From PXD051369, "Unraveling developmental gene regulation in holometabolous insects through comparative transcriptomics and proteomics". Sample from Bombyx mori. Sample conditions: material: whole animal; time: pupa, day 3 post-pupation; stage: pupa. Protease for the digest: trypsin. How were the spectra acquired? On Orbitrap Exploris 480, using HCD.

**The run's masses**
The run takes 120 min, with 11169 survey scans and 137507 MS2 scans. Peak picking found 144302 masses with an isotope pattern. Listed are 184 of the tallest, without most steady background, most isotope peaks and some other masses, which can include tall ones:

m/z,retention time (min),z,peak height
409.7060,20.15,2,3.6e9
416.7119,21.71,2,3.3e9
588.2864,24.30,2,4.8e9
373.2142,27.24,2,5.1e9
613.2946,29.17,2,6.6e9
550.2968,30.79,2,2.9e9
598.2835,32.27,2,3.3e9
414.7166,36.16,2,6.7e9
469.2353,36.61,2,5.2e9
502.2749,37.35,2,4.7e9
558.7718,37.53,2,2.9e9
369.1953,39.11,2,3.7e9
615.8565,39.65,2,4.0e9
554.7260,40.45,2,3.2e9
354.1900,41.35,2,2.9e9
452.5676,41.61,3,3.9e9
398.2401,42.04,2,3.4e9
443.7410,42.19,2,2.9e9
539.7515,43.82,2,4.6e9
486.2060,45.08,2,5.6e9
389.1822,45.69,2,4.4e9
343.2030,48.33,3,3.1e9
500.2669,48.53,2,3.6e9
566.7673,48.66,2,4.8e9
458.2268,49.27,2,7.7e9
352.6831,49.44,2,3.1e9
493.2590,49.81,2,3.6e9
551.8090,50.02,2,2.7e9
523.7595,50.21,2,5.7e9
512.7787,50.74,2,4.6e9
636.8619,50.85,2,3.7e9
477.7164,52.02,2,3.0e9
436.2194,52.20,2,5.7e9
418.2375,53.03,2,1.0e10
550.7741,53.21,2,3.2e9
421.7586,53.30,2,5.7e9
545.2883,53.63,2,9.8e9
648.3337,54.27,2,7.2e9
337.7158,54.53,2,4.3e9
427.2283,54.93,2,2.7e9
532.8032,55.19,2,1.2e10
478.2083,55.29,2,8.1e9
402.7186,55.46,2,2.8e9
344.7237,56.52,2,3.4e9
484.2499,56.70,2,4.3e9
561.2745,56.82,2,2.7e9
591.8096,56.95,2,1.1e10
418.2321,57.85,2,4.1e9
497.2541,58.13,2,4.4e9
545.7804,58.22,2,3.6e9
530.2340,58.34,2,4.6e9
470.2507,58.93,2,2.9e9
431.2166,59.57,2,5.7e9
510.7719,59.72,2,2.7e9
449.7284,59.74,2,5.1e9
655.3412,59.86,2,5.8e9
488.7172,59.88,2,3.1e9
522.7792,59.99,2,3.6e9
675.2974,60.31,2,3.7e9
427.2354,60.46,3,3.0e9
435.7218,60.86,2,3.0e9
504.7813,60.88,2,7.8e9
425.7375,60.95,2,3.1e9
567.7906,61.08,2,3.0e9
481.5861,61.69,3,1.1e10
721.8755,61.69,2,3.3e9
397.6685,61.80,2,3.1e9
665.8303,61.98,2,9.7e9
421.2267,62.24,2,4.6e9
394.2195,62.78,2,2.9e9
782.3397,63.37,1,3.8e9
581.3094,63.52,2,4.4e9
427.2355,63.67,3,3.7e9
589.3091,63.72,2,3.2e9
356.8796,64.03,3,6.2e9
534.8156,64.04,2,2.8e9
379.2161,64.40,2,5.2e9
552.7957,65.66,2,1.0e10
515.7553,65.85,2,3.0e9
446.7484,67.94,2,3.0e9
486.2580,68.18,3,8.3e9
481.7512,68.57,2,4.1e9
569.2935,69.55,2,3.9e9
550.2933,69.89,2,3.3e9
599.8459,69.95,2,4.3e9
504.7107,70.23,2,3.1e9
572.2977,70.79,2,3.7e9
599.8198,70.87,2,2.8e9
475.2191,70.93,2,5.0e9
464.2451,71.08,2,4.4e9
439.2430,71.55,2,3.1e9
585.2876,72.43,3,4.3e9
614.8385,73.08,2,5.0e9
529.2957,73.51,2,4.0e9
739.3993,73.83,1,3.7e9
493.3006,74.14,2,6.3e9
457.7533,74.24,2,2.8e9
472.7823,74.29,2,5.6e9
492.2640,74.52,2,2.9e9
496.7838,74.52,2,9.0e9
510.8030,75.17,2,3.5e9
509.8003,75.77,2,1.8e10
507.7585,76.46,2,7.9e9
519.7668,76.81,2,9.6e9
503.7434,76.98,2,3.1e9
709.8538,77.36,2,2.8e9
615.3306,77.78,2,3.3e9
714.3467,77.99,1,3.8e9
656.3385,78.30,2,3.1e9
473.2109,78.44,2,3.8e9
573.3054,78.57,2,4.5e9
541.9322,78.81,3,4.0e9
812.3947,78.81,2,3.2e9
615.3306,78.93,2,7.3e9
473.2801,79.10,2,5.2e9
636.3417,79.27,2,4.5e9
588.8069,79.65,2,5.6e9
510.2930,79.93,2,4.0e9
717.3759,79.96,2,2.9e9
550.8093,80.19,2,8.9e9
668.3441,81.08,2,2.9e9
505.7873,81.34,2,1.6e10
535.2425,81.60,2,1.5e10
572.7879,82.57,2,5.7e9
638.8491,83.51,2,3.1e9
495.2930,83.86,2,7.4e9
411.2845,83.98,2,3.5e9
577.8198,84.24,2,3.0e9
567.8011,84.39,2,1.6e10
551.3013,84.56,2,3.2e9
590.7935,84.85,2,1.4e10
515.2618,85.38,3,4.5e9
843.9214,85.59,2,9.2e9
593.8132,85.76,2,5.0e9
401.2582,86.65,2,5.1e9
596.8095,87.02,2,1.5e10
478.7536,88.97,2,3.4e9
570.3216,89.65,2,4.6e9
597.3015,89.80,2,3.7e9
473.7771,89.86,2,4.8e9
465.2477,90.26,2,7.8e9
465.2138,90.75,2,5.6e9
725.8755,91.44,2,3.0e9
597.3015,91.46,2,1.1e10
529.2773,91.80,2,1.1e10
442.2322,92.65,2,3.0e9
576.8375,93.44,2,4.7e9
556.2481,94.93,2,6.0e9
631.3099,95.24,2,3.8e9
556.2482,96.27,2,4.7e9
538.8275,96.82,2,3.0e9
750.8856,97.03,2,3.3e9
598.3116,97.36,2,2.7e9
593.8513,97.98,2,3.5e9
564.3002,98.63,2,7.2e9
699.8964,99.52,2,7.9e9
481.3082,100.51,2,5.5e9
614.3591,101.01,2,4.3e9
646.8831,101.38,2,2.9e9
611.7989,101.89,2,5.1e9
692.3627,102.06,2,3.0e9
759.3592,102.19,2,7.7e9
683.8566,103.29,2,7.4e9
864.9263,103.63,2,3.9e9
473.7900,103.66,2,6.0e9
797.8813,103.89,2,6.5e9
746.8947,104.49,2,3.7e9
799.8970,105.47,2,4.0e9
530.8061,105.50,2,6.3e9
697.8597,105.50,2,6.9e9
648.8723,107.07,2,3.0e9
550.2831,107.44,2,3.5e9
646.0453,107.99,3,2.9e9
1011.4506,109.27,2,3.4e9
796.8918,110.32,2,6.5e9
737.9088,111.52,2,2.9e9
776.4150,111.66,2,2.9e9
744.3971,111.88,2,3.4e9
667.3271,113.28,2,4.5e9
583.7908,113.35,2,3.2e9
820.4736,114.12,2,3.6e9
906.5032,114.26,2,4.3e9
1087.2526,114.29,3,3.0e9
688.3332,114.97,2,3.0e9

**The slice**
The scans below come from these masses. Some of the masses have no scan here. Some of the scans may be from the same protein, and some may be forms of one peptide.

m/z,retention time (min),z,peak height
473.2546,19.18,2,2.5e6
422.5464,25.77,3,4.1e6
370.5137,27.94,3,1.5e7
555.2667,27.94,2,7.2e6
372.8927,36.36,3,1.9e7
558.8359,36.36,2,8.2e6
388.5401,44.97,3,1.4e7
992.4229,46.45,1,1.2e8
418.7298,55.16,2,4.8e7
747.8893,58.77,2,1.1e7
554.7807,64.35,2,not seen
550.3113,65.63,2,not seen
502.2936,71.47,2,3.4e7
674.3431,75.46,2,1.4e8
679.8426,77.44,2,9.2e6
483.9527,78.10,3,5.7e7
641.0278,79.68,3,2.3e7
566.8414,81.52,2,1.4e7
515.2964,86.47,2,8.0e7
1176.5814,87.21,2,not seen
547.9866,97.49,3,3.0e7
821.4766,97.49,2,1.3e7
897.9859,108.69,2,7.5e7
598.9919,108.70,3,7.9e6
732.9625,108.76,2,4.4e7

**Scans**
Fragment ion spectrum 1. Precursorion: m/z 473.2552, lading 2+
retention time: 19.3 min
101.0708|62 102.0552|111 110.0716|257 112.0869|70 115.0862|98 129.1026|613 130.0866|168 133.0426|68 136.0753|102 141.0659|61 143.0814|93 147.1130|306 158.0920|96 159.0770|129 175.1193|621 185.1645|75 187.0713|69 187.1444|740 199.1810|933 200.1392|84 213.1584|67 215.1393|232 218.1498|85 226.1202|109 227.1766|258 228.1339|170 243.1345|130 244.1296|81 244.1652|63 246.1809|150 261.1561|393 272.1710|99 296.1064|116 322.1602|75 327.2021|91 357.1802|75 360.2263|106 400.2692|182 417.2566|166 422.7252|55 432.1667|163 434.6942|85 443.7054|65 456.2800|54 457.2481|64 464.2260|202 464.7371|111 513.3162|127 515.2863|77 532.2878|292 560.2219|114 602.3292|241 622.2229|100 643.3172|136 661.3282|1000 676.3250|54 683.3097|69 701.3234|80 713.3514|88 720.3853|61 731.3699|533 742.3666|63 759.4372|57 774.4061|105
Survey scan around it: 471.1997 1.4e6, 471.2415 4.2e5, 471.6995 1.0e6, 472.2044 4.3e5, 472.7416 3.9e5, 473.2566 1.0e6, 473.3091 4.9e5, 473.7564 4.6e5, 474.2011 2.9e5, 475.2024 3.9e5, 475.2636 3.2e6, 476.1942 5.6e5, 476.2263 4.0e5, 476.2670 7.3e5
Marked peaks:
y1	175.1193
y2	272.1710
y3	400.2692
y4	515.2863
y5	602.3292
y6	731.3699
y7++	422.7252
b2	215.1393
y1-NH3	158.0920
y6-H2O	713.3514
y6-H2O++	357.1802
a2	187.1444
parent-NH3++	464.7371
E immonium	102.0552
R-NH3 immonium	112.0869
Interpretation: TLESDKPR
Probability: 0.99
Source protein: Microtubule-actin cross-linking factor 1 (A0A8R2M5C6)

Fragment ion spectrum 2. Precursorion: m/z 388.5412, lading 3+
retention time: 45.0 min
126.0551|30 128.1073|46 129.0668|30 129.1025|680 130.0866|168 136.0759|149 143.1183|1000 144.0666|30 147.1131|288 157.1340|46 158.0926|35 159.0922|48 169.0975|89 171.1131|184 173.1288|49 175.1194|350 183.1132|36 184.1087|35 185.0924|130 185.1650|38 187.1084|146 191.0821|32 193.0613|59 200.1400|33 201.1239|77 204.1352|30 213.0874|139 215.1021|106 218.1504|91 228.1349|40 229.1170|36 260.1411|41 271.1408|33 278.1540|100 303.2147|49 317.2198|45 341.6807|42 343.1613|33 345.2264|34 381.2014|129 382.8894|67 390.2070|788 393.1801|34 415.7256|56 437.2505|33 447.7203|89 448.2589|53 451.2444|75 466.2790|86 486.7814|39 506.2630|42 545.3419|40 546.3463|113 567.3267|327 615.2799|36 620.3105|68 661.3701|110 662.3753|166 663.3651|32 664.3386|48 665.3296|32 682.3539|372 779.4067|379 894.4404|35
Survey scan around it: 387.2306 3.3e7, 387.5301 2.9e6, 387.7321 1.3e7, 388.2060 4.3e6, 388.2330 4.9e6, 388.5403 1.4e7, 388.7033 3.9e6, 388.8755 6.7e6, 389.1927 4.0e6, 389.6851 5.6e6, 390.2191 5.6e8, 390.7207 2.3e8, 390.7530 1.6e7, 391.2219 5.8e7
Marked peaks:
y1	175.1194
y2	303.2147
y3	466.2790
y4	567.3267
y5	682.3539
y5++	341.6807
y6	779.4067
y6++	390.2070
y7	894.4404
y7++	447.7203
b2	171.1131
y1-NH3	158.0926
y5-H2O	664.3386
y5-NH3	665.3296
y6-H2O++	381.2014
a2	143.1183
int DP-CO	185.0924
int VD-CO	187.1084
int DP	213.0874
int VD	215.1021
Y immonium	136.0759
Interpretation: GLVDPDTYKR
Probability: 0.99
Source protein: Microtubule-actin cross-linking factor 1 (A0A8R2M5C6)

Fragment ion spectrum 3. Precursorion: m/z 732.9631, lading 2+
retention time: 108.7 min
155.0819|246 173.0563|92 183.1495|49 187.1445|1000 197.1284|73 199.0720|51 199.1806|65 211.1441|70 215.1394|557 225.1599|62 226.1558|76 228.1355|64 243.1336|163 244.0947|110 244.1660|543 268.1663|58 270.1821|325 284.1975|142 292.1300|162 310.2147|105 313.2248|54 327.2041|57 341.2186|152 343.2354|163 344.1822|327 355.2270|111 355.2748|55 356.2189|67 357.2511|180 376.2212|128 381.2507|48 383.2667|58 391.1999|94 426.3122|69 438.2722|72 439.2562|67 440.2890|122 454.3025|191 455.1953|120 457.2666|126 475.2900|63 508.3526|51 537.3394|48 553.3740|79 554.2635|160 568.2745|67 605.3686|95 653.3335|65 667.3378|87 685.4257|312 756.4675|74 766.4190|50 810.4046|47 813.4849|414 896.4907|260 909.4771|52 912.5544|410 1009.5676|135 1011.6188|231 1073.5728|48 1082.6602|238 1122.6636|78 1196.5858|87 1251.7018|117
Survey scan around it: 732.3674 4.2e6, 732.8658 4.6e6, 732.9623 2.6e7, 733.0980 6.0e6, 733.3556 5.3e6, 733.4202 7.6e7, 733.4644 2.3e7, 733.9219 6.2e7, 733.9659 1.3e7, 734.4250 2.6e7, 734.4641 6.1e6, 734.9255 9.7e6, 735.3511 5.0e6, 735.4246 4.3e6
Marked peaks:
y4	376.2212
y5	475.2900
y7	685.4257
y8	756.4675
y9	813.4849
y10	912.5544
y11	1011.6188
y12	1082.6602
b3	270.1821
b4	383.2667
b5	454.3025
b6	553.3740
a5	426.3122
int VGA	228.1355
int GLI	284.1975
int PLV	310.2147
int AVVG	327.2041
int APLV	381.2507
Interpretation: VGLIAVVGAPLVAASK
Probability: 0.99
Source protein: Microtubule-actin cross-linking factor 1 (A0A8R2M5C6)

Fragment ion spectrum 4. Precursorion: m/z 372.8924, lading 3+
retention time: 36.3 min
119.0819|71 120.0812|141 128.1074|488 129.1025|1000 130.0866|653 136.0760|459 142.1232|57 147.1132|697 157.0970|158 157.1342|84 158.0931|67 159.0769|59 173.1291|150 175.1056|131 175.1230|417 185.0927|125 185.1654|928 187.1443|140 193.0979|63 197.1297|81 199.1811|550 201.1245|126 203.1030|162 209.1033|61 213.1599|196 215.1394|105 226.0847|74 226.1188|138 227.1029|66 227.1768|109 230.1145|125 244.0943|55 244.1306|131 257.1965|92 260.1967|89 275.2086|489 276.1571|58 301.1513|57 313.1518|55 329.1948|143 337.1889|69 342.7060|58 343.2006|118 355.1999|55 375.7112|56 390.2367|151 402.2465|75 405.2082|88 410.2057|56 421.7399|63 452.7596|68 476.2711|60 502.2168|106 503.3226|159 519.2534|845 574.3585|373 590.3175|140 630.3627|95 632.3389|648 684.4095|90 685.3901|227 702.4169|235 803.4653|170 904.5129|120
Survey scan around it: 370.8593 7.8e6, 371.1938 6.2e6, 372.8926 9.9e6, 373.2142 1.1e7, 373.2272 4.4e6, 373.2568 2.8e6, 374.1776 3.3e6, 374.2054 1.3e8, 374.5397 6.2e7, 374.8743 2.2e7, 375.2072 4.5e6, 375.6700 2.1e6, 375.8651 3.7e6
Marked peaks:
y1	147.1132
y2	275.2086
y3	390.2367
y4	503.3226
y5	574.3585
y6	702.4169
y7	803.4653
y8	904.5129
y8++	452.7596
b2	213.1599
y1-H2O	129.1025
y1-NH3	130.0866
y2-H2O	257.1965
y6-H2O	684.4095
y6-NH3	685.3901
y6-H2O++	342.7060
y6-NH3++	343.2006
a2	185.1654
int TQA	301.1513
Interpretation: VITTQALDKK
Probability: 0.99
Source protein: Microtubule-actin cross-linking factor 1 (A0A8R2M5C6)

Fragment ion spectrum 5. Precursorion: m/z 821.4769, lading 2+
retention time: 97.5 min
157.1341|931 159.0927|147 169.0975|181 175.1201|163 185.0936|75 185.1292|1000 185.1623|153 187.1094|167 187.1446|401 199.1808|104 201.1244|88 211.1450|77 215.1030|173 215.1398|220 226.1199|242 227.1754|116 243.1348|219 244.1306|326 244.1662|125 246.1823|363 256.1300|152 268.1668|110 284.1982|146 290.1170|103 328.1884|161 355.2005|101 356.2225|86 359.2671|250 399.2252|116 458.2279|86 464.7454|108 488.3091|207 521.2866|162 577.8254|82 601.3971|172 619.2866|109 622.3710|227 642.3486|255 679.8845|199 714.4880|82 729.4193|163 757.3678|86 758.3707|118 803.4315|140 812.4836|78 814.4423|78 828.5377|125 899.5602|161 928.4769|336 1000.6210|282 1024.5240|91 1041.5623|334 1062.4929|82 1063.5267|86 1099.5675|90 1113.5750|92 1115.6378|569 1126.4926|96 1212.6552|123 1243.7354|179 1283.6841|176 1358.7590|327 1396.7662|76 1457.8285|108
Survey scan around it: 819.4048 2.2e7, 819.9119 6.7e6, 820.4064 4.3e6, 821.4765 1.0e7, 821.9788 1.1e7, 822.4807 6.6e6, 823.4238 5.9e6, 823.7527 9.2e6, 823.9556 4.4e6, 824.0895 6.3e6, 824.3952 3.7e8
Marked peaks:
y2	246.1823
y3	359.2671
y4	488.3091
y5	601.3971
y6	714.4880
y8	899.5602
y9	1000.6210
y10	1115.6378
y11	1243.7354
y11++	622.3710
y12	1358.7590
y12++	679.8845
y13	1457.8285
y13++	729.4193
b2	185.1292
b3	284.1982
b4	399.2252
b6	642.3486
b8	814.4423
b9	928.4769
b9++	464.7454
b10	1041.5623
b10++	521.2866
b11++	577.8254
b12	1283.6841
b13	1396.7662
b10-NH3	1024.5240
a2	157.1341
parent-H2O++	812.4836
int VD-CO	187.1094
int IL-CO	199.1808
int VD	215.1030
int LE-CO	215.1398
int IL	227.1754
int LE	243.1348
int DK	244.1306
int LVD	328.1884
int ILE	356.2225
int VDKD	458.2279
Interpretation: ALVDKDTANILELVK
Probability: 0.99
Source protein: Microtubule-actin cross-linking factor 1 (A0A8R2M5C6)

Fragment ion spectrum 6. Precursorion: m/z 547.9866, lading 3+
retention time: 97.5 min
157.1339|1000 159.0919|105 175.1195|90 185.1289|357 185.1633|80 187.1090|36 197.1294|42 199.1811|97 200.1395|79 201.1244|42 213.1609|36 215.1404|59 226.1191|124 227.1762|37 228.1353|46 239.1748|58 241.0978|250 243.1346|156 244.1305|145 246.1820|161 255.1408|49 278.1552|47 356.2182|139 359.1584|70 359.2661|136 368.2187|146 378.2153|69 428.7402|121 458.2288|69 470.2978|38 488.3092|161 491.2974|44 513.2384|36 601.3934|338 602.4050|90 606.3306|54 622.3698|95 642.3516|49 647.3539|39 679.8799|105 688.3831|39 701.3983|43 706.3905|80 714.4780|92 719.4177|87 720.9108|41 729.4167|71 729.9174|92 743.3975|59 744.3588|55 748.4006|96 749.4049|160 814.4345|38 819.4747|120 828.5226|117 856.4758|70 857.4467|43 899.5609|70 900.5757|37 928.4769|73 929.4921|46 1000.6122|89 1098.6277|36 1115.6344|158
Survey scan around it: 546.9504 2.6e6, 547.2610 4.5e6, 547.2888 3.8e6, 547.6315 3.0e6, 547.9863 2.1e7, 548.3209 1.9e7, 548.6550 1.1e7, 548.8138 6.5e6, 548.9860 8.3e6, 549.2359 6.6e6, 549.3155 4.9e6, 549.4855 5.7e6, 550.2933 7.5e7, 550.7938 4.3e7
The same neutral mass as scan 5, in a different charge state and at about the same time. Shared peaks include that scan's y5, y6, y8, y9, y10, y11++, y12++ and y13++.
Marked peaks:
y2	246.1820
y3	359.2661
y4	488.3092
y5	601.3934
y6	714.4780
y7	828.5226
y8	899.5609
y9	1000.6122
y10	1115.6344
y11++	622.3698
y12++	679.8799
y13++	729.4167
b2	185.1289
b6	642.3516
b7	743.3975
b8	814.4345
b9	928.4769
y4-H2O	470.2978
a2	157.1339
int IL-CO	199.1811
int NI-CO	200.1395
int LV	213.1609
int LE-CO	215.1404
int IL	227.1762
int NI	228.1353
int LE	243.1346
int DK	244.1305
int ILE	356.2182
int DKD	359.1584
int VDKD	458.2288
y13++ isotope	729.9174
Interpretation: ALVDKDTANILELVK
Probability: 0.99
Source protein: Microtubule-actin cross-linking factor 1 (A0A8R2M5C6)

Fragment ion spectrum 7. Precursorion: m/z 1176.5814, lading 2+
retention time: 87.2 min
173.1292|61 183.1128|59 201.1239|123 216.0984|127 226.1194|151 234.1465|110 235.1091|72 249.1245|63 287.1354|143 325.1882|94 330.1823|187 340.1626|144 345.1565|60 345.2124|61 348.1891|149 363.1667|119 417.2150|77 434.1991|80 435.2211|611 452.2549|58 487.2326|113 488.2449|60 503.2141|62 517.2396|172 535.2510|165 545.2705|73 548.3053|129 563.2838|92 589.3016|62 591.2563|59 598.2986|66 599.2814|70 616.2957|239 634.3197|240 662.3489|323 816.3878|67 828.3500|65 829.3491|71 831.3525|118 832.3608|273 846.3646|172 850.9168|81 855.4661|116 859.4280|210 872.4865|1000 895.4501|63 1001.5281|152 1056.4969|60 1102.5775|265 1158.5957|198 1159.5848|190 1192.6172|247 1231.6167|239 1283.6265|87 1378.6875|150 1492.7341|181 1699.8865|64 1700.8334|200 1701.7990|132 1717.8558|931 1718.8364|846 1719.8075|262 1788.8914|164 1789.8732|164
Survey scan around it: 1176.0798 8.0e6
Marked peaks:
y2	234.1465
y5	548.3053
y6	662.3489
y8	872.4865
y9	1001.5281
y10	1102.5775
y11	1231.6167
y12	1378.6875
y13	1492.7341
y15	1717.8558
y16	1788.8914
b2	201.1239
b3	348.1891
b4	435.2211
b5	563.2838
b6	634.3197
b8	859.4280
y8-NH3	855.4661
y15-NH3	1700.8334
y15-NH3++	850.9168
b2-H2O	183.1128
b3-H2O	330.1823
b4-H2O	417.2150
b5-H2O	545.2705
a2	173.1292
int SQ	216.0984
int PQ	226.1194
int FS	235.1091
int TF	249.1245
int SQA	287.1354
int PIN	325.1882
int PQN	340.1626
int FSQ-H2O	345.1565
int FSQ	363.1667
int PQNF	487.2326
Interpretation: VTFSQAPQNFETEPINISNSK via the M+1 peak
Probability: 0.98
Source protein: Microtubule-actin cross-linking factor 1 (A0A8R2M5C6)

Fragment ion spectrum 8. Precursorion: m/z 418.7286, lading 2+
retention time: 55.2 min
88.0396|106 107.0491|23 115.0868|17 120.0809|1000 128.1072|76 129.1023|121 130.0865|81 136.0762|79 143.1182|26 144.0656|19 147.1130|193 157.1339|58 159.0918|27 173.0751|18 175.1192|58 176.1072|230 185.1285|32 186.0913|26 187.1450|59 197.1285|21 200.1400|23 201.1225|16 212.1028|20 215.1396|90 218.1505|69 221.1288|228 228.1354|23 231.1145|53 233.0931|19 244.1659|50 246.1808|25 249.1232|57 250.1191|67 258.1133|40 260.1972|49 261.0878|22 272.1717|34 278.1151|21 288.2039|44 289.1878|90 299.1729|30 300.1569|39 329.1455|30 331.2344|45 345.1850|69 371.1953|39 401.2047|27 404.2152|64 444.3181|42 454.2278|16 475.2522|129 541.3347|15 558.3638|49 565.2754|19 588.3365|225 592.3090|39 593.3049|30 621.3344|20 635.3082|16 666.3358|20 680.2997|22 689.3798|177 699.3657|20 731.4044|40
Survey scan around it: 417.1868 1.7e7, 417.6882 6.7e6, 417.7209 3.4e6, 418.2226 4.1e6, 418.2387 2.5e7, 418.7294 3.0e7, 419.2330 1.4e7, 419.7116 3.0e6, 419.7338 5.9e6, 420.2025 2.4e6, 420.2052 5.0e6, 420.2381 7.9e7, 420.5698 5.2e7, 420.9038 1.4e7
Marked peaks:
y1	147.1130
y2	218.1505
y3	289.1878
y4	404.2152
y5	475.2522
y6	588.3365
y7	689.3798
b2	249.1232
y1-H2O	129.1023
y1-NH3	130.0865
y2-H2O	200.1400
y2-NH3	201.1225
b2-H2O	231.1145
a2	221.1288
int LA-CO	157.1339
int LA	185.1285
int TL-CO	187.1450
int TL-H2O	197.1285
int TL	215.1396
int LAD	300.1569
int ADAA	329.1455
int LADA	371.1953
int TLAD	401.2047
D immonium	88.0396
F immonium	120.0809
Interpretation: FTLADAAK
Probability: 0.99
Source protein: Microtubule-actin cross-linking factor 1 (A0A8R2M5C6)

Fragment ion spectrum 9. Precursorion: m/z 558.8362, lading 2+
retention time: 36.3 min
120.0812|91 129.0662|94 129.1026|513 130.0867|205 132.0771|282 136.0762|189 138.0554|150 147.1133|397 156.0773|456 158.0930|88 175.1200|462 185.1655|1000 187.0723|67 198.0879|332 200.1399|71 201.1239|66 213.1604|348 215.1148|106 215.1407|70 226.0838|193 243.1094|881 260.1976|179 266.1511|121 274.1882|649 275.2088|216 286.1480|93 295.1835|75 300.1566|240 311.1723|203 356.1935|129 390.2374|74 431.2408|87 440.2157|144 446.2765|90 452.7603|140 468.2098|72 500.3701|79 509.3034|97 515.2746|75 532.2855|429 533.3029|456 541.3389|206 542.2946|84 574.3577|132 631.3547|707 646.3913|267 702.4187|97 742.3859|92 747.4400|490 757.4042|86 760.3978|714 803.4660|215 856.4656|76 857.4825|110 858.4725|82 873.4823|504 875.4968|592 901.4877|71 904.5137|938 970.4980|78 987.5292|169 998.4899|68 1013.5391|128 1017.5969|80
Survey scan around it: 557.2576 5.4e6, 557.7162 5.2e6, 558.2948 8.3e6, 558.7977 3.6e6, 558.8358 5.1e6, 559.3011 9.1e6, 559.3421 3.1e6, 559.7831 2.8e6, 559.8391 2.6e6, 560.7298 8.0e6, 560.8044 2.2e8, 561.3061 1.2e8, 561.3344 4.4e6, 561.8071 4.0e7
The same neutral mass as scan 4, in a different charge state and at about the same time. Recurring here: that scan's y1, y2, y3, y5, y6, y7, y8 and y8++.
Marked peaks:
y1	147.1133
y2	275.2088
y3	390.2374
y5	574.3577
y6	702.4187
y7	803.4660
y8	904.5137
y8++	452.7603
y9	1017.5969
y9++	509.3034
b2	213.1604
y1-H2O	129.1026
y1-NH3	130.0867
a2	185.1655
int ALD	300.1566
Interpretation: VITTQALDKK
Probability: 0.99
Source protein: Microtubule-actin cross-linking factor 1 (A0A8R2M5C6)

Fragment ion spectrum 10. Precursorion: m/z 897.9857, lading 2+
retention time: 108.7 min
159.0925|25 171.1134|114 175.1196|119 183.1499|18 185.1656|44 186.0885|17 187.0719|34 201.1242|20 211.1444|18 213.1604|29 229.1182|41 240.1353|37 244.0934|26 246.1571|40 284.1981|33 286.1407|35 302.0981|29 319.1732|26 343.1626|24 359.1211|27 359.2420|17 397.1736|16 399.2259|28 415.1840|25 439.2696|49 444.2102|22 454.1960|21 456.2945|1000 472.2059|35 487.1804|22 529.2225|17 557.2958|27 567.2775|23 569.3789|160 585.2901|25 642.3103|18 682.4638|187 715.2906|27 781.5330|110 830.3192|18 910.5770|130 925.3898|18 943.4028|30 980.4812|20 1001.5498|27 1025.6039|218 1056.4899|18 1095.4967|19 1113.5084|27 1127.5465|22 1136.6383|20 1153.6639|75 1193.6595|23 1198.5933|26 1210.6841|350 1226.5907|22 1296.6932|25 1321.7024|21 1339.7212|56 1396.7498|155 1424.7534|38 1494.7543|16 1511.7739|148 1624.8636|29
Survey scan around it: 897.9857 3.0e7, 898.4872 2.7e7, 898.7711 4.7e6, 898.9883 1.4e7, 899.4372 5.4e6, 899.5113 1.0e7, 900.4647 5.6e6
Marked peaks:
y1	175.1196
y2	246.1571
y3	359.2420
y4	456.2945
y5	569.3789
y6	682.4638
y7	781.5330
y8	910.5770
y9	1025.6039
y10	1153.6639
y11	1210.6841
y12	1339.7212
y13	1396.7498
y14	1511.7739
y15	1624.8636
b2	171.1134
b3	284.1981
b4	399.2259
b6	585.2901
b7	642.3103
b11	1113.5084
b12	1226.5907
y4-NH3	439.2696
y10-NH3	1136.6383
y11-NH3	1193.6595
y14-NH3	1494.7543
b6-H2O	567.2775
b11-H2O	1095.4967
a6	557.2958
a12	1198.5933
int IP-CO	183.1499
int VL-CO	185.1656
int GQ	186.0885
int GE	187.0719
int LD-CO	201.1242
int IP	211.1444
int VL	213.1604
int LD	229.1182
int QD	244.0934
int LDG	286.1407
int DGE	302.0981
int DGEG	359.1211
int LDGE	415.1840
int QDEV	472.2059
Interpretation: GILDGEGQDEVLIPLAR
Probability: 0.99
Source protein: Microtubule-actin cross-linking factor 1 (A0A8R2M5C6)

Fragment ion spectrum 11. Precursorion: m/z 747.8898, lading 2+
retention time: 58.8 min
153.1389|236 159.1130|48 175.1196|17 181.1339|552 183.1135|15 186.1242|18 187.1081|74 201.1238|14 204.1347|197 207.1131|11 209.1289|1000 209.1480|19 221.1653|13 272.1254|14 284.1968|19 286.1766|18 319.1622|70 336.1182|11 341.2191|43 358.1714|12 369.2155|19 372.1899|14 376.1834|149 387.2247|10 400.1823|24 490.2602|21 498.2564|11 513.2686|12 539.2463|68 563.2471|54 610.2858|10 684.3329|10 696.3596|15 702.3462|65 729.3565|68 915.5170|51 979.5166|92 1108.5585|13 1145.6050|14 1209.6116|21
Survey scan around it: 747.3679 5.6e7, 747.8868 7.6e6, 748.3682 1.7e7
Marked peaks:
y6	696.3596
y9	979.5166
y9++	490.2602
y10	1108.5585
y11	1209.6116
b2	187.1081
b3	286.1766
b4	387.2247
y9-CH4SO	915.5170
y11-CH4SO	1145.6050
b4-H2O	369.2155
b5-H2O	498.2564
a2	159.1130
Interpretation: SVVTEPSVTSM(+15.99)TIK
Probability: 0.90
Source protein: Microtubule-actin cross-linking factor 1 (A0A8R2M5C6)

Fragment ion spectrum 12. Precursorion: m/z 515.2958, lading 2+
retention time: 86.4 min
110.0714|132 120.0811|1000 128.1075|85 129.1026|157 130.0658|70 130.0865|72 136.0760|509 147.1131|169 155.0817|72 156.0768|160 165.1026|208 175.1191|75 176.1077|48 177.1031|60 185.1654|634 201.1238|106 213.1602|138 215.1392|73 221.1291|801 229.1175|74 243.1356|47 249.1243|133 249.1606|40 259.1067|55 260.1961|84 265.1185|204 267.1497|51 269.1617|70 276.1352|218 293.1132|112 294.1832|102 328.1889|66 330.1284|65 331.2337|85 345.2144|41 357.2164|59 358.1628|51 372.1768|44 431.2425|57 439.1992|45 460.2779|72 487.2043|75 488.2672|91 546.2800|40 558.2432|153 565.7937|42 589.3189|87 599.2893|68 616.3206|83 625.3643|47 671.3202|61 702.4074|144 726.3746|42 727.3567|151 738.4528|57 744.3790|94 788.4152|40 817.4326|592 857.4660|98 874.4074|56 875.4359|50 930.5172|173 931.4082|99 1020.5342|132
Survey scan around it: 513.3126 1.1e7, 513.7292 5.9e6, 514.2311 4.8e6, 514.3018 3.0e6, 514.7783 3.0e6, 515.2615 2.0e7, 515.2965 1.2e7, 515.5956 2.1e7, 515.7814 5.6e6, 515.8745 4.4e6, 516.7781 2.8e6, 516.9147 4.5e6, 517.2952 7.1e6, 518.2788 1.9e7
Marked peaks:
y1	147.1131
y2	260.1961
y3	331.2337
y4	460.2779
y5	589.3189
y6	702.4074
y7	817.4326
y8	930.5172
b2	213.1602
b3	328.1889
y1-H2O	129.1026
y1-NH3	130.0865
a2	185.1654
int EEA	330.1284
int DLE	358.1628
int LEE	372.1768
int DLEE	487.2043
Interpretation: VLDLEEALK
Probability: 0.99
Source protein: Microtubule-actin cross-linking factor 1 (A0A8R2M5C6)
Likely interfering peptide: TFFQYLQQGHFK/3 at m/z 515.26, with b2 249.1243, y2 294.1832, y3 431.2425, y5 616.3206, y6 744.3790, y7 857.4660, y8 1020.5342

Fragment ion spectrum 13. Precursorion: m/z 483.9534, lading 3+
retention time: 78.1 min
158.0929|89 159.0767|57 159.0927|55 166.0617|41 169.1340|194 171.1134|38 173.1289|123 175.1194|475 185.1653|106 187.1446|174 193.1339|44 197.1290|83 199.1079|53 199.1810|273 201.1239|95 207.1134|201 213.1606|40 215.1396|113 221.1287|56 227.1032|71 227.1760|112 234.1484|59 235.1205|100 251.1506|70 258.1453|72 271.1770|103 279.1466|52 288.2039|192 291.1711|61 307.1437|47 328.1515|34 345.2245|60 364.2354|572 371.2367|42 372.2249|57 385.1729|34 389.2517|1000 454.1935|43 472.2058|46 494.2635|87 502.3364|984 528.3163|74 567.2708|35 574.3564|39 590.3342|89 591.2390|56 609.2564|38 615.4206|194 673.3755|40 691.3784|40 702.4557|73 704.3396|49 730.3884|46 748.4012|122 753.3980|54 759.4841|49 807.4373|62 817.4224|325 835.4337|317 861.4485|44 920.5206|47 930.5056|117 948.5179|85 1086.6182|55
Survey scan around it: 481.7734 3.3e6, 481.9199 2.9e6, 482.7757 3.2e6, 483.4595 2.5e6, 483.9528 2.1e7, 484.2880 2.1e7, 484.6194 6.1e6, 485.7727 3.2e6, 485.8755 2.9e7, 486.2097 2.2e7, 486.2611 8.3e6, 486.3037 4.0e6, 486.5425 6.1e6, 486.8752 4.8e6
Marked peaks:
y1	175.1194
y2	288.2039
y3	389.2517
y4	502.3364
y5	615.4206
y6	702.4557
y10	1086.6182
b2	227.1760
b3	364.2354
b5	590.3342
b6	691.3784
b7	748.4012
b8	835.4337
b9	948.5179
y1-NH3	158.0929
y2-NH3	271.1770
y3-NH3	372.2249
b6-H2O	673.3755
b7-H2O	730.3884
b8-H2O	817.4224
b9-H2O	930.5056
a2	199.1810
a8	807.4373
a9	920.5206
int TG	159.0767
int SL-CO	173.1289
int LT-CO	187.1446
int LT-H2O	197.1290
int PE-CO	199.1079
int SL	201.1239
int LT	215.1396
int PE	227.1032
int HP	235.1205
int IH	251.1506
int GSL	258.1453
int PET	328.1515
int PETG	385.1729
int PETGS	472.2058
Interpretation: IIHPETGSLLTLR
Probability: 0.99
Source protein: Microtubule-actin cross-linking factor 1 (A0A8R2M5C6)

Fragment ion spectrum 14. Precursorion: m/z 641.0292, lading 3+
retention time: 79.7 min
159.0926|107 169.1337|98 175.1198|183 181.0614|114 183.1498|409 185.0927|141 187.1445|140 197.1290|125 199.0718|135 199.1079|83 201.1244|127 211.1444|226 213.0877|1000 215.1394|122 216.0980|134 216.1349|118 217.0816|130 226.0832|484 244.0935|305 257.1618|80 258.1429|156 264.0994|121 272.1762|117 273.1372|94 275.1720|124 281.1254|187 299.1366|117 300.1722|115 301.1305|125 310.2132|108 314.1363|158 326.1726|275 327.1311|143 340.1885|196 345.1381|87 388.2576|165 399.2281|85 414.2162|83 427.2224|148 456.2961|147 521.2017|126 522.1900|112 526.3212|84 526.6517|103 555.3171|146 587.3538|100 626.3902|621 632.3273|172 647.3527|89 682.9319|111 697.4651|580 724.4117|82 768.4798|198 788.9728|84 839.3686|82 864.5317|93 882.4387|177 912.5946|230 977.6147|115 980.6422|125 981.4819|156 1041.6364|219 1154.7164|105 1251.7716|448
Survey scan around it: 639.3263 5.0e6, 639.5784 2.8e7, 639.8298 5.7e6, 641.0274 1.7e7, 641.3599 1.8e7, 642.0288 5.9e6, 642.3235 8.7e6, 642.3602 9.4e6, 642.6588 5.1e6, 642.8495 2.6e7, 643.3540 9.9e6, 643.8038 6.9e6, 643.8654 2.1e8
Marked peaks:
y2	275.1720
y3	388.2576
y6	697.4651
y8	912.5946
y9	1041.6364
y10	1154.7164
y11	1251.7716
y11++	626.3902
y12++	682.9319
y14++	788.9728
y14+++	526.3212
b2	244.0935
b3	345.1381
y2-H2O	257.1618
y2-NH3	258.1429
b2-H2O	226.0832
b3-H2O	327.1311
a2	216.0980
int PVI	310.2132
int TPD	314.1363
int PDI	326.1726
int PIE	340.1885
int TPDI	427.2224
int PIESK	555.3171
y14+++ isotope	526.6517
Interpretation: ENTPDIPIESKPVILQK
Probability: 0.99
Source protein: Microtubule-actin cross-linking factor 1 (A0A8R2M5C6)

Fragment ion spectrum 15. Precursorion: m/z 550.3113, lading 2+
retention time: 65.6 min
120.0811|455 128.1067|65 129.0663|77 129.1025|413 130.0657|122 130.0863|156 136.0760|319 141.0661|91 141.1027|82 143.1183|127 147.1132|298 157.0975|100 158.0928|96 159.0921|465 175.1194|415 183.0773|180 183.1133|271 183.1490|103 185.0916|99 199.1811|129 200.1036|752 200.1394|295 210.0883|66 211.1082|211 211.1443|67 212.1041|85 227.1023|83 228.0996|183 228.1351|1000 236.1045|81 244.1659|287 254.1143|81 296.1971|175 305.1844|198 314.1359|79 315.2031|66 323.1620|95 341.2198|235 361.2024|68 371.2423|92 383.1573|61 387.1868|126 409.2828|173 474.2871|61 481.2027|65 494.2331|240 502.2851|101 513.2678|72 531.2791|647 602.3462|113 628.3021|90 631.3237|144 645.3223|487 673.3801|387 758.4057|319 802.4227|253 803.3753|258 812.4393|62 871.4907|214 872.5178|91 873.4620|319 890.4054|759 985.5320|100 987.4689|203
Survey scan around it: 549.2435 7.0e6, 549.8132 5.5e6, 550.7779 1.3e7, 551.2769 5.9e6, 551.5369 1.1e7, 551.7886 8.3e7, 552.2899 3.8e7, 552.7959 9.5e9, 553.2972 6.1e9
Marked peaks:
y1	147.1132
y3	305.1844
y5	531.2791
y6	645.3223
y6++	323.1620
y7	758.4057
y8	871.4907
y9	985.5320
b2	228.1351
b3	341.2198
y1-H2O	129.1025
y1-NH3	130.0863
y5-H2O	513.2678
b2-NH3	211.1082
a2	200.1394
int PES	314.1359
Interpretation: LNLINPESAK via the M+1 peak
Probability: 0.99
Source protein: Microtubule-actin cross-linking factor 1 (A0A8R2M5C6)

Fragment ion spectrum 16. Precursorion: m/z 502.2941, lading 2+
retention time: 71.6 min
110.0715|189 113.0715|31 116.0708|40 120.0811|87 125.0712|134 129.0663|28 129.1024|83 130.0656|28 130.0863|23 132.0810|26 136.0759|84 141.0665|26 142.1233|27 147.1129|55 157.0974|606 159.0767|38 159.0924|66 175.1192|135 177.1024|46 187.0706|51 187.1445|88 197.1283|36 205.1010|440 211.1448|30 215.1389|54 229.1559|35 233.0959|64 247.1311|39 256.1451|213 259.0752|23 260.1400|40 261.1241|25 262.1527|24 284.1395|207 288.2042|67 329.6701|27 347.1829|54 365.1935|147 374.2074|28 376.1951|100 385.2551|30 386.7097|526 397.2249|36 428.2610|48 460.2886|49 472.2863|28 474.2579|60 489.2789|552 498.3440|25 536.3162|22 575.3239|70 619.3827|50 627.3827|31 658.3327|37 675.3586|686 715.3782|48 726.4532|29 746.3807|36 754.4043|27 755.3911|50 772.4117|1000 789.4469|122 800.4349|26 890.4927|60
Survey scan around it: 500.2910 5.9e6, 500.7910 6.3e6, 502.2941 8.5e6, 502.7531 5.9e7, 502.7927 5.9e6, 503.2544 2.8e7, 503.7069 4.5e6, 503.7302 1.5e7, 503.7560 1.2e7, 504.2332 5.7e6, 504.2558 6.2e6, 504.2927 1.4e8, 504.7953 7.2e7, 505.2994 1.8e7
Marked peaks:
y1	175.1192
y4	460.2886
y7	789.4469
y8	890.4927
b2	215.1389
y7-NH3++	386.7097
b2-H2O	197.1283
a2	187.1445
Interpretation: ITLTDAITR
Probability: 0.98
Source protein: Microtubule-actin cross-linking factor 1 (A0A8R2M5C6)

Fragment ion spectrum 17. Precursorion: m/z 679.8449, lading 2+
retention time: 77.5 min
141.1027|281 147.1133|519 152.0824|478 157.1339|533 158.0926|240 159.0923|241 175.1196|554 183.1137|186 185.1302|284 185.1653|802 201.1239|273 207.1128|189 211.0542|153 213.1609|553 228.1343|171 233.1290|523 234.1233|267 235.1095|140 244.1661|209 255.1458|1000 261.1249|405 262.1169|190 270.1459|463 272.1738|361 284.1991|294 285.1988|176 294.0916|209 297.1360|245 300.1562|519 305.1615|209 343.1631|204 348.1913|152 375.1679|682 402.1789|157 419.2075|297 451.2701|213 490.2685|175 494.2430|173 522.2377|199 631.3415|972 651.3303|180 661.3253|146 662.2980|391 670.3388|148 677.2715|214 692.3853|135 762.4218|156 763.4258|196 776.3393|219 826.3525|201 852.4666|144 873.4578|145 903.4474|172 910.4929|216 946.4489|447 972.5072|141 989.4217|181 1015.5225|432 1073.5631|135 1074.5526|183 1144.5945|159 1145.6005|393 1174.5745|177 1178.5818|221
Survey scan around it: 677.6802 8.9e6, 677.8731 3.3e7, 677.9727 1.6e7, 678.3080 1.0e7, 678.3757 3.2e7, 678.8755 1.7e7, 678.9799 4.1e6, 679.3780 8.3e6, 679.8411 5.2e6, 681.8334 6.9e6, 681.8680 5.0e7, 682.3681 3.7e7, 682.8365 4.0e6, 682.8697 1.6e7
Marked peaks:
y1	147.1133
y6	677.2715
y7	776.3393
y9	946.4489
y11	1174.5745
b2	185.1302
b3	300.1562
a2	157.1339
Interpretation: AIDIGLVDENDGK
Probability: 0.99
Source protein: Microtubule-actin cross-linking factor 1 (A0A8R2M5C6)

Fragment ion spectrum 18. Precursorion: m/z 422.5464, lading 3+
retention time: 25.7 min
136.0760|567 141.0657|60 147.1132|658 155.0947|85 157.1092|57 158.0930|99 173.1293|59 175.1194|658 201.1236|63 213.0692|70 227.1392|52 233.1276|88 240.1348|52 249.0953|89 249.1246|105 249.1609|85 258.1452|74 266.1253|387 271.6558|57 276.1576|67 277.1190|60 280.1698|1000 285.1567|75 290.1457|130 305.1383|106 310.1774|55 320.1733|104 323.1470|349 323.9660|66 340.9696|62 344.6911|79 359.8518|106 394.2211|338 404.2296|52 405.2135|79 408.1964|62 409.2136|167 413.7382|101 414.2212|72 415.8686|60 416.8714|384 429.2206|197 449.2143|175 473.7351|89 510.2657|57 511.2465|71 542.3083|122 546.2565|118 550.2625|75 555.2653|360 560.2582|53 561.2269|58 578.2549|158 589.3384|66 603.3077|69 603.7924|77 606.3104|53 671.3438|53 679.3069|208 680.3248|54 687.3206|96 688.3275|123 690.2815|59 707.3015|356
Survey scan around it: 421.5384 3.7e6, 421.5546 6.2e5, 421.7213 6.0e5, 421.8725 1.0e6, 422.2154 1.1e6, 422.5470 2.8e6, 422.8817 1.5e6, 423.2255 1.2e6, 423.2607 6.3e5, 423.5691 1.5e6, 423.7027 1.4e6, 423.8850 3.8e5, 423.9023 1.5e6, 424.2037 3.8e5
Marked peaks:
y1	175.1194
y2	290.1457
y4++	280.1698
y5++	344.6911
y6++	409.2136
y7++	473.7351
y8++	555.2653
b2	320.1733
b3	449.2143
b4	578.2549
b5	707.3015
b8++	546.2565
y1-H2O	157.1092
y1-NH3	158.0930
y3-NH3	429.2206
y4-NH3	542.3083
y4-NH3++	271.6558
y5-NH3	671.3438
b4-NH3	561.2269
b5-NH3	690.2815
a4	550.2625
a5	679.3069
parent-NH3+++	416.8714
Y immonium	136.0760
Interpretation: RYEEEIRDR
Probability: 0.99
Source protein: Microtubule-actin cross-linking factor 1 (A0A8R2M5C6)

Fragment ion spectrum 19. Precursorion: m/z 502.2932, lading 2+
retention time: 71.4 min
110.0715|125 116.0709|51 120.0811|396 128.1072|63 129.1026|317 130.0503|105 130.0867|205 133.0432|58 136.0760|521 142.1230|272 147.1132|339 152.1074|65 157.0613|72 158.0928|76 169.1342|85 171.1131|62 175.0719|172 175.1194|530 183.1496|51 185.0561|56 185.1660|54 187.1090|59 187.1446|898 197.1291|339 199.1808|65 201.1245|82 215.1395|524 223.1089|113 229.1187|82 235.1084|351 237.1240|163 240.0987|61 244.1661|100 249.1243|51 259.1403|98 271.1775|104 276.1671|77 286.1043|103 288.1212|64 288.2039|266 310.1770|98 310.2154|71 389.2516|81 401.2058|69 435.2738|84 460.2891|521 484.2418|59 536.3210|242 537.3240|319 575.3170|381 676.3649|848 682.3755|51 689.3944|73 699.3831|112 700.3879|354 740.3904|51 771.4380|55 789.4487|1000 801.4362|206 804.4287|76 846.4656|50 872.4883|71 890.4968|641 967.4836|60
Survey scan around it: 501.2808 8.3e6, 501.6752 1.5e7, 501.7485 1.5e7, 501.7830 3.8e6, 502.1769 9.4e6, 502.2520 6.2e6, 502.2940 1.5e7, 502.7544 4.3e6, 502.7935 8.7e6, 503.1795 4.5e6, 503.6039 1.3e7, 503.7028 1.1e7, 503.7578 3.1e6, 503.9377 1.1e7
The same precursor as scan 16 and at about the same time. Shared peaks include scan 16's b2, y1, y4, y7 and y8.
Marked peaks:
y1	175.1194
y2	276.1671
y3	389.2516
y4	460.2891
y5	575.3170
y6	676.3649
y7	789.4487
y8	890.4968
b2	215.1395
y1-NH3	158.0928
y2-NH3	259.1403
y7-H2O	771.4380
y8-H2O	872.4883
b2-H2O	197.1291
b3-H2O	310.2154
a2	187.1446
int TDA	288.1212
int LTDA	401.2058
Interpretation: ITLTDAITR
Probability: 0.99
Source protein: Microtubule-actin cross-linking factor 1 (A0A8R2M5C6)

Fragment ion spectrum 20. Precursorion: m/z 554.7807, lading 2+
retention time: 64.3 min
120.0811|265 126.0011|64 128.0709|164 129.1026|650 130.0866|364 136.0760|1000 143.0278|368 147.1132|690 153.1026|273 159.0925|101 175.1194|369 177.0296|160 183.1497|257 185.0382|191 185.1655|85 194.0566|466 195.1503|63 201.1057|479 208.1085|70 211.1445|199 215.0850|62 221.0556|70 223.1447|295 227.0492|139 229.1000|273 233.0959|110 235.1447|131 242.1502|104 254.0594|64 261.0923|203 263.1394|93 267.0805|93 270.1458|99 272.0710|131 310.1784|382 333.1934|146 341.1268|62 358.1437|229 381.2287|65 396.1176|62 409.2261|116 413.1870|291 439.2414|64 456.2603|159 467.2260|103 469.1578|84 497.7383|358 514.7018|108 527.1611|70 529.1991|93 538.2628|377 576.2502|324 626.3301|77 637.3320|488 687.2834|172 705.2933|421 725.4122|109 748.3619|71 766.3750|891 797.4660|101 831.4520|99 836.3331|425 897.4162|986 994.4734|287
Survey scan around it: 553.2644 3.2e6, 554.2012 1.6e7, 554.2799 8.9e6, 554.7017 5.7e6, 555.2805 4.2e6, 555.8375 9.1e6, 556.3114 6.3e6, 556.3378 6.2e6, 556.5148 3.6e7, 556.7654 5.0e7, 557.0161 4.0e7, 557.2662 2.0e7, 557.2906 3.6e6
Marked peaks:
y1	175.1194
y3	467.2260
y4	538.2628
y5	637.3320
y6	766.3750
y7	897.4162
y8	994.4734
y8++	497.7383
b2	211.1445
y6-H2O	748.3619
a2	183.1497
int PME	358.1437
Y immonium	136.0760
Interpretation: LPMEVAYER via the M+1 peak
Probability: 0.99
Source protein: Microtubule-actin cross-linking factor 1 (A0A8R2M5C6)

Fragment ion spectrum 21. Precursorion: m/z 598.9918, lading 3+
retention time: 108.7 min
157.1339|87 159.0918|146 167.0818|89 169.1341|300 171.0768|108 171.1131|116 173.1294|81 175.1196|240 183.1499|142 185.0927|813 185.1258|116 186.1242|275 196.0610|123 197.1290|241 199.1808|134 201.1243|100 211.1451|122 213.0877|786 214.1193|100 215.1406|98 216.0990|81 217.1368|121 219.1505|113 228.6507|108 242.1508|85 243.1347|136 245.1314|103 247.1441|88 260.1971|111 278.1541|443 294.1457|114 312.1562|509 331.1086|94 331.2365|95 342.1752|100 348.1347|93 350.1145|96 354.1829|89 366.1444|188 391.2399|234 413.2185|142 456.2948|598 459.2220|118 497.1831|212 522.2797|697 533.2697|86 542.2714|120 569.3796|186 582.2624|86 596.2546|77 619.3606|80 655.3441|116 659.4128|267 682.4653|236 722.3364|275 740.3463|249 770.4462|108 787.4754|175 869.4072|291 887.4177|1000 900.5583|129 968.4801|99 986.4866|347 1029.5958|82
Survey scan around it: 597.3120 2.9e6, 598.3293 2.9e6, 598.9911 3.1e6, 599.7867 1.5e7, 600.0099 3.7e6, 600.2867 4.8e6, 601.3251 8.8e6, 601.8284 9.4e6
Same neutral mass as scan 10, at another charge and at about the same time. The peaks in common include that scan's b2, y1, y4, y5 and y6.
Marked peaks:
y1	175.1196
y4	456.2948
y4++	228.6507
y5	569.3796
y6	682.4653
b2	171.1131
Interpretation: GILDGEGQDEVLIPLAR
Probability: 0.90
Source protein: Microtubule-actin cross-linking factor 1 (A0A8R2M5C6)
Likely interfering peptide: NVQALEIELQSQLALK/3 at m/z 599.68, with b2 214.1193, y2 260.1971, y3 331.2365, b4 413.2185, b6 655.3441, y6 659.4128, y7 787.4754, y8 900.5583, y9 1029.5958

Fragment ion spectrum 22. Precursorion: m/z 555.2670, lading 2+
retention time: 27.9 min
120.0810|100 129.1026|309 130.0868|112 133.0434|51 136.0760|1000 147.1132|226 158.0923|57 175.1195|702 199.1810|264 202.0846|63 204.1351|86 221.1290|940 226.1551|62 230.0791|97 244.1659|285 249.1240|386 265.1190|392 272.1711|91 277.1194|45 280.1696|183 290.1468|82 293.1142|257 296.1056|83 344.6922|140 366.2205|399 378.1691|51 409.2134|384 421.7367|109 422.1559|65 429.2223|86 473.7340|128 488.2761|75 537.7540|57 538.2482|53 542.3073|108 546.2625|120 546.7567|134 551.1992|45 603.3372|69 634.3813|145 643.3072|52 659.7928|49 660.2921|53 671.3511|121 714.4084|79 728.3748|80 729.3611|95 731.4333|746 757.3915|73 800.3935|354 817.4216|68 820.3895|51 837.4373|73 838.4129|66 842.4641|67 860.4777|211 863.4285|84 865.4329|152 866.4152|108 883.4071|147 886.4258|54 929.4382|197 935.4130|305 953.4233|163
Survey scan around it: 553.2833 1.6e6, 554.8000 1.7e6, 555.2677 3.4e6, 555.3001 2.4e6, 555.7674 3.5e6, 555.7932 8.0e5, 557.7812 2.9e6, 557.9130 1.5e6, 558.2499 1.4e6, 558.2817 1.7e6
Against scan 18, the neutral mass is about 156.10 Da lighter. Shared peaks include that scan's y1, y2, y4++, y5++, y6++ and y7++. Shifted by that mass: scan 18's b3 to 293.1142 (b2 here), b4 to 422.1559 (b3 here), b5 to 551.1992 (b4 here).
Marked peaks:
y1	175.1195
y2	290.1468
y4++	280.1696
y5++	344.6922
y6	817.4216
y6++	409.2134
y7++	473.7340
b2	293.1142
b3	422.1559
b4	551.1992
b6	820.3895
b7	935.4130
y1-NH3	158.0923
y3-NH3	429.2223
y4-NH3	542.3073
y5-NH3	671.3511
y6-NH3	800.3935
y7-NH3	929.4382
a2	265.1190
parent-H2O++	546.2625
parent-NH3++	546.7567
Y immonium	136.0760
Interpretation: YEEEIRDR
Probability: 0.99
Source protein: Microtubule-actin cross-linking factor 1 (A0A8R2M5C6)

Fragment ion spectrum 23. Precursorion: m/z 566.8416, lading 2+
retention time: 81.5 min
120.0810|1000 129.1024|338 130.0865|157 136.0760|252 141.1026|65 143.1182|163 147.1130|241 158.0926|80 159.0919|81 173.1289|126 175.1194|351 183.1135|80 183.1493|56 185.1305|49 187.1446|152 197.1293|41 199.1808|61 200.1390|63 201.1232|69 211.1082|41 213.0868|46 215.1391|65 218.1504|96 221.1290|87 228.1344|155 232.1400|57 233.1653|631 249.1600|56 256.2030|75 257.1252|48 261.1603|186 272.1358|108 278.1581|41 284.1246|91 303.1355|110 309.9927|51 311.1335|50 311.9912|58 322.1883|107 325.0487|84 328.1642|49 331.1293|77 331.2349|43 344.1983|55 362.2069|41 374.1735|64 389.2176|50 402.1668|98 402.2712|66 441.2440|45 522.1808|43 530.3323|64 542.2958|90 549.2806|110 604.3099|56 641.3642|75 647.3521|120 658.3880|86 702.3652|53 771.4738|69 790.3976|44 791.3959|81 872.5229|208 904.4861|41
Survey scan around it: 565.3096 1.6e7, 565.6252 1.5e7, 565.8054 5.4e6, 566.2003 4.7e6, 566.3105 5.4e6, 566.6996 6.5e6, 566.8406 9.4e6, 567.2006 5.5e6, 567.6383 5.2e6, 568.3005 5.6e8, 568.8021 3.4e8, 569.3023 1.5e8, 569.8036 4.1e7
Marked peaks:
y1	147.1130
y2	218.1504
y3	331.2349
y4	402.2712
y5	530.3323
y6	658.3880
y7	771.4738
y8	872.5229
b2	261.1603
b3	362.2069
y1-H2O	129.1024
y1-NH3	130.0865
y2-H2O	200.1390
y2-NH3	201.1232
y6-NH3	641.3642
b3-H2O	344.1983
a2	233.1653
int AI	185.1305
int IT-CO	187.1446
int IT-H2O	197.1293
int IT	215.1391
int QQ	257.1252
int QQA	328.1642
int LQQA	441.2440
F immonium	120.0810
Interpretation: FITLQQAIAK
Probability: 0.99
Source protein: Microtubule-actin cross-linking factor 1 (A0A8R2M5C6)

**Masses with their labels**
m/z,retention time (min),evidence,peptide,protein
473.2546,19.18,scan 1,TLESDKPR,Microtubule-actin cross-linking factor 1 (A0A8R2M5C6)
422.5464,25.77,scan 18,RYEEEIRDR,Microtubule-actin cross-linking factor 1 (A0A8R2M5C6)
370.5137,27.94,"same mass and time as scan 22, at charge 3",YEEEIRDR,Microtubule-actin cross-linking factor 1 (A0A8R2M5C6)
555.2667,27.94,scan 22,YEEEIRDR,Microtubule-actin cross-linking factor 1 (A0A8R2M5C6)
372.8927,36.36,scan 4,VITTQALDKK,Microtubule-actin cross-linking factor 1 (A0A8R2M5C6)
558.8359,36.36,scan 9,VITTQALDKK,Microtubule-actin cross-linking factor 1 (A0A8R2M5C6)
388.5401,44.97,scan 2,GLVDPDTYKR,Microtubule-actin cross-linking factor 1 (A0A8R2M5C6)
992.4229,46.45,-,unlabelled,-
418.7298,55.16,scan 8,FTLADAAK,Microtubule-actin cross-linking factor 1 (A0A8R2M5C6)
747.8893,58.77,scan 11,SVVTEPSVTSM(+15.99)TIK,Microtubule-actin cross-linking factor 1 (A0A8R2M5C6)
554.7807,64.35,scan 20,LPMEVAYER via the M+1 peak,Microtubule-actin cross-linking factor 1 (A0A8R2M5C6)
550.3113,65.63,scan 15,LNLINPESAK via the M+1 peak,Microtubule-actin cross-linking factor 1 (A0A8R2M5C6)
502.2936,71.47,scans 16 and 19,ITLTDAITR,Microtubule-actin cross-linking factor 1 (A0A8R2M5C6)
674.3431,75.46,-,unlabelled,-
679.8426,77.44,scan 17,AIDIGLVDENDGK,Microtubule-actin cross-linking factor 1 (A0A8R2M5C6)
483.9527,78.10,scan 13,IIHPETGSLLTLR,Microtubule-actin cross-linking factor 1 (A0A8R2M5C6)
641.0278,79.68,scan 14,ENTPDIPIESKPVILQK,Microtubule-actin cross-linking factor 1 (A0A8R2M5C6)
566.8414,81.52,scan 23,FITLQQAIAK,Microtubule-actin cross-linking factor 1 (A0A8R2M5C6)
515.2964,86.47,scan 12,VLDLEEALK,Microtubule-actin cross-linking factor 1 (A0A8R2M5C6)
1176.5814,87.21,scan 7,VTFSQAPQNFETEPINISNSK via the M+1 peak,Microtubule-actin cross-linking factor 1 (A0A8R2M5C6)
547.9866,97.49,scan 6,ALVDKDTANILELVK,Microtubule-actin cross-linking factor 1 (A0A8R2M5C6)
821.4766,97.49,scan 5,ALVDKDTANILELVK,Microtubule-actin cross-linking factor 1 (A0A8R2M5C6)
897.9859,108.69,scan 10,GILDGEGQDEVLIPLAR,Microtubule-actin cross-linking factor 1 (A0A8R2M5C6)
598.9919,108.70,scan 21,GILDGEGQDEVLIPLAR,Microtubule-actin cross-linking factor 1 (A0A8R2M5C6)
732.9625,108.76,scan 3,VGLIAVVGAPLVAASK,Microtubule-actin cross-linking factor 1 (A0A8R2M5C6)

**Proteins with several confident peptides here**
- Scans 1, 2, 3, 4, 5, 6, 7, 8, 9, 10, 11, 12, 13, 14, 15, 16, 17, 18, 19, 20, 21, 22 and 23: 19 peptides of Microtubule-actin cross-linking factor 1 (A0A8R2M5C6). These scans cover residues 2172-2185, 2222-2240, 2388-2397, 2415-2438, 2457-2491, 2573-2593, 2632-2641, 2666-2682, 2697-2711, 2726-2738, 2757-2773, 2793-2805 and 2827-2835 of its 9504 residues.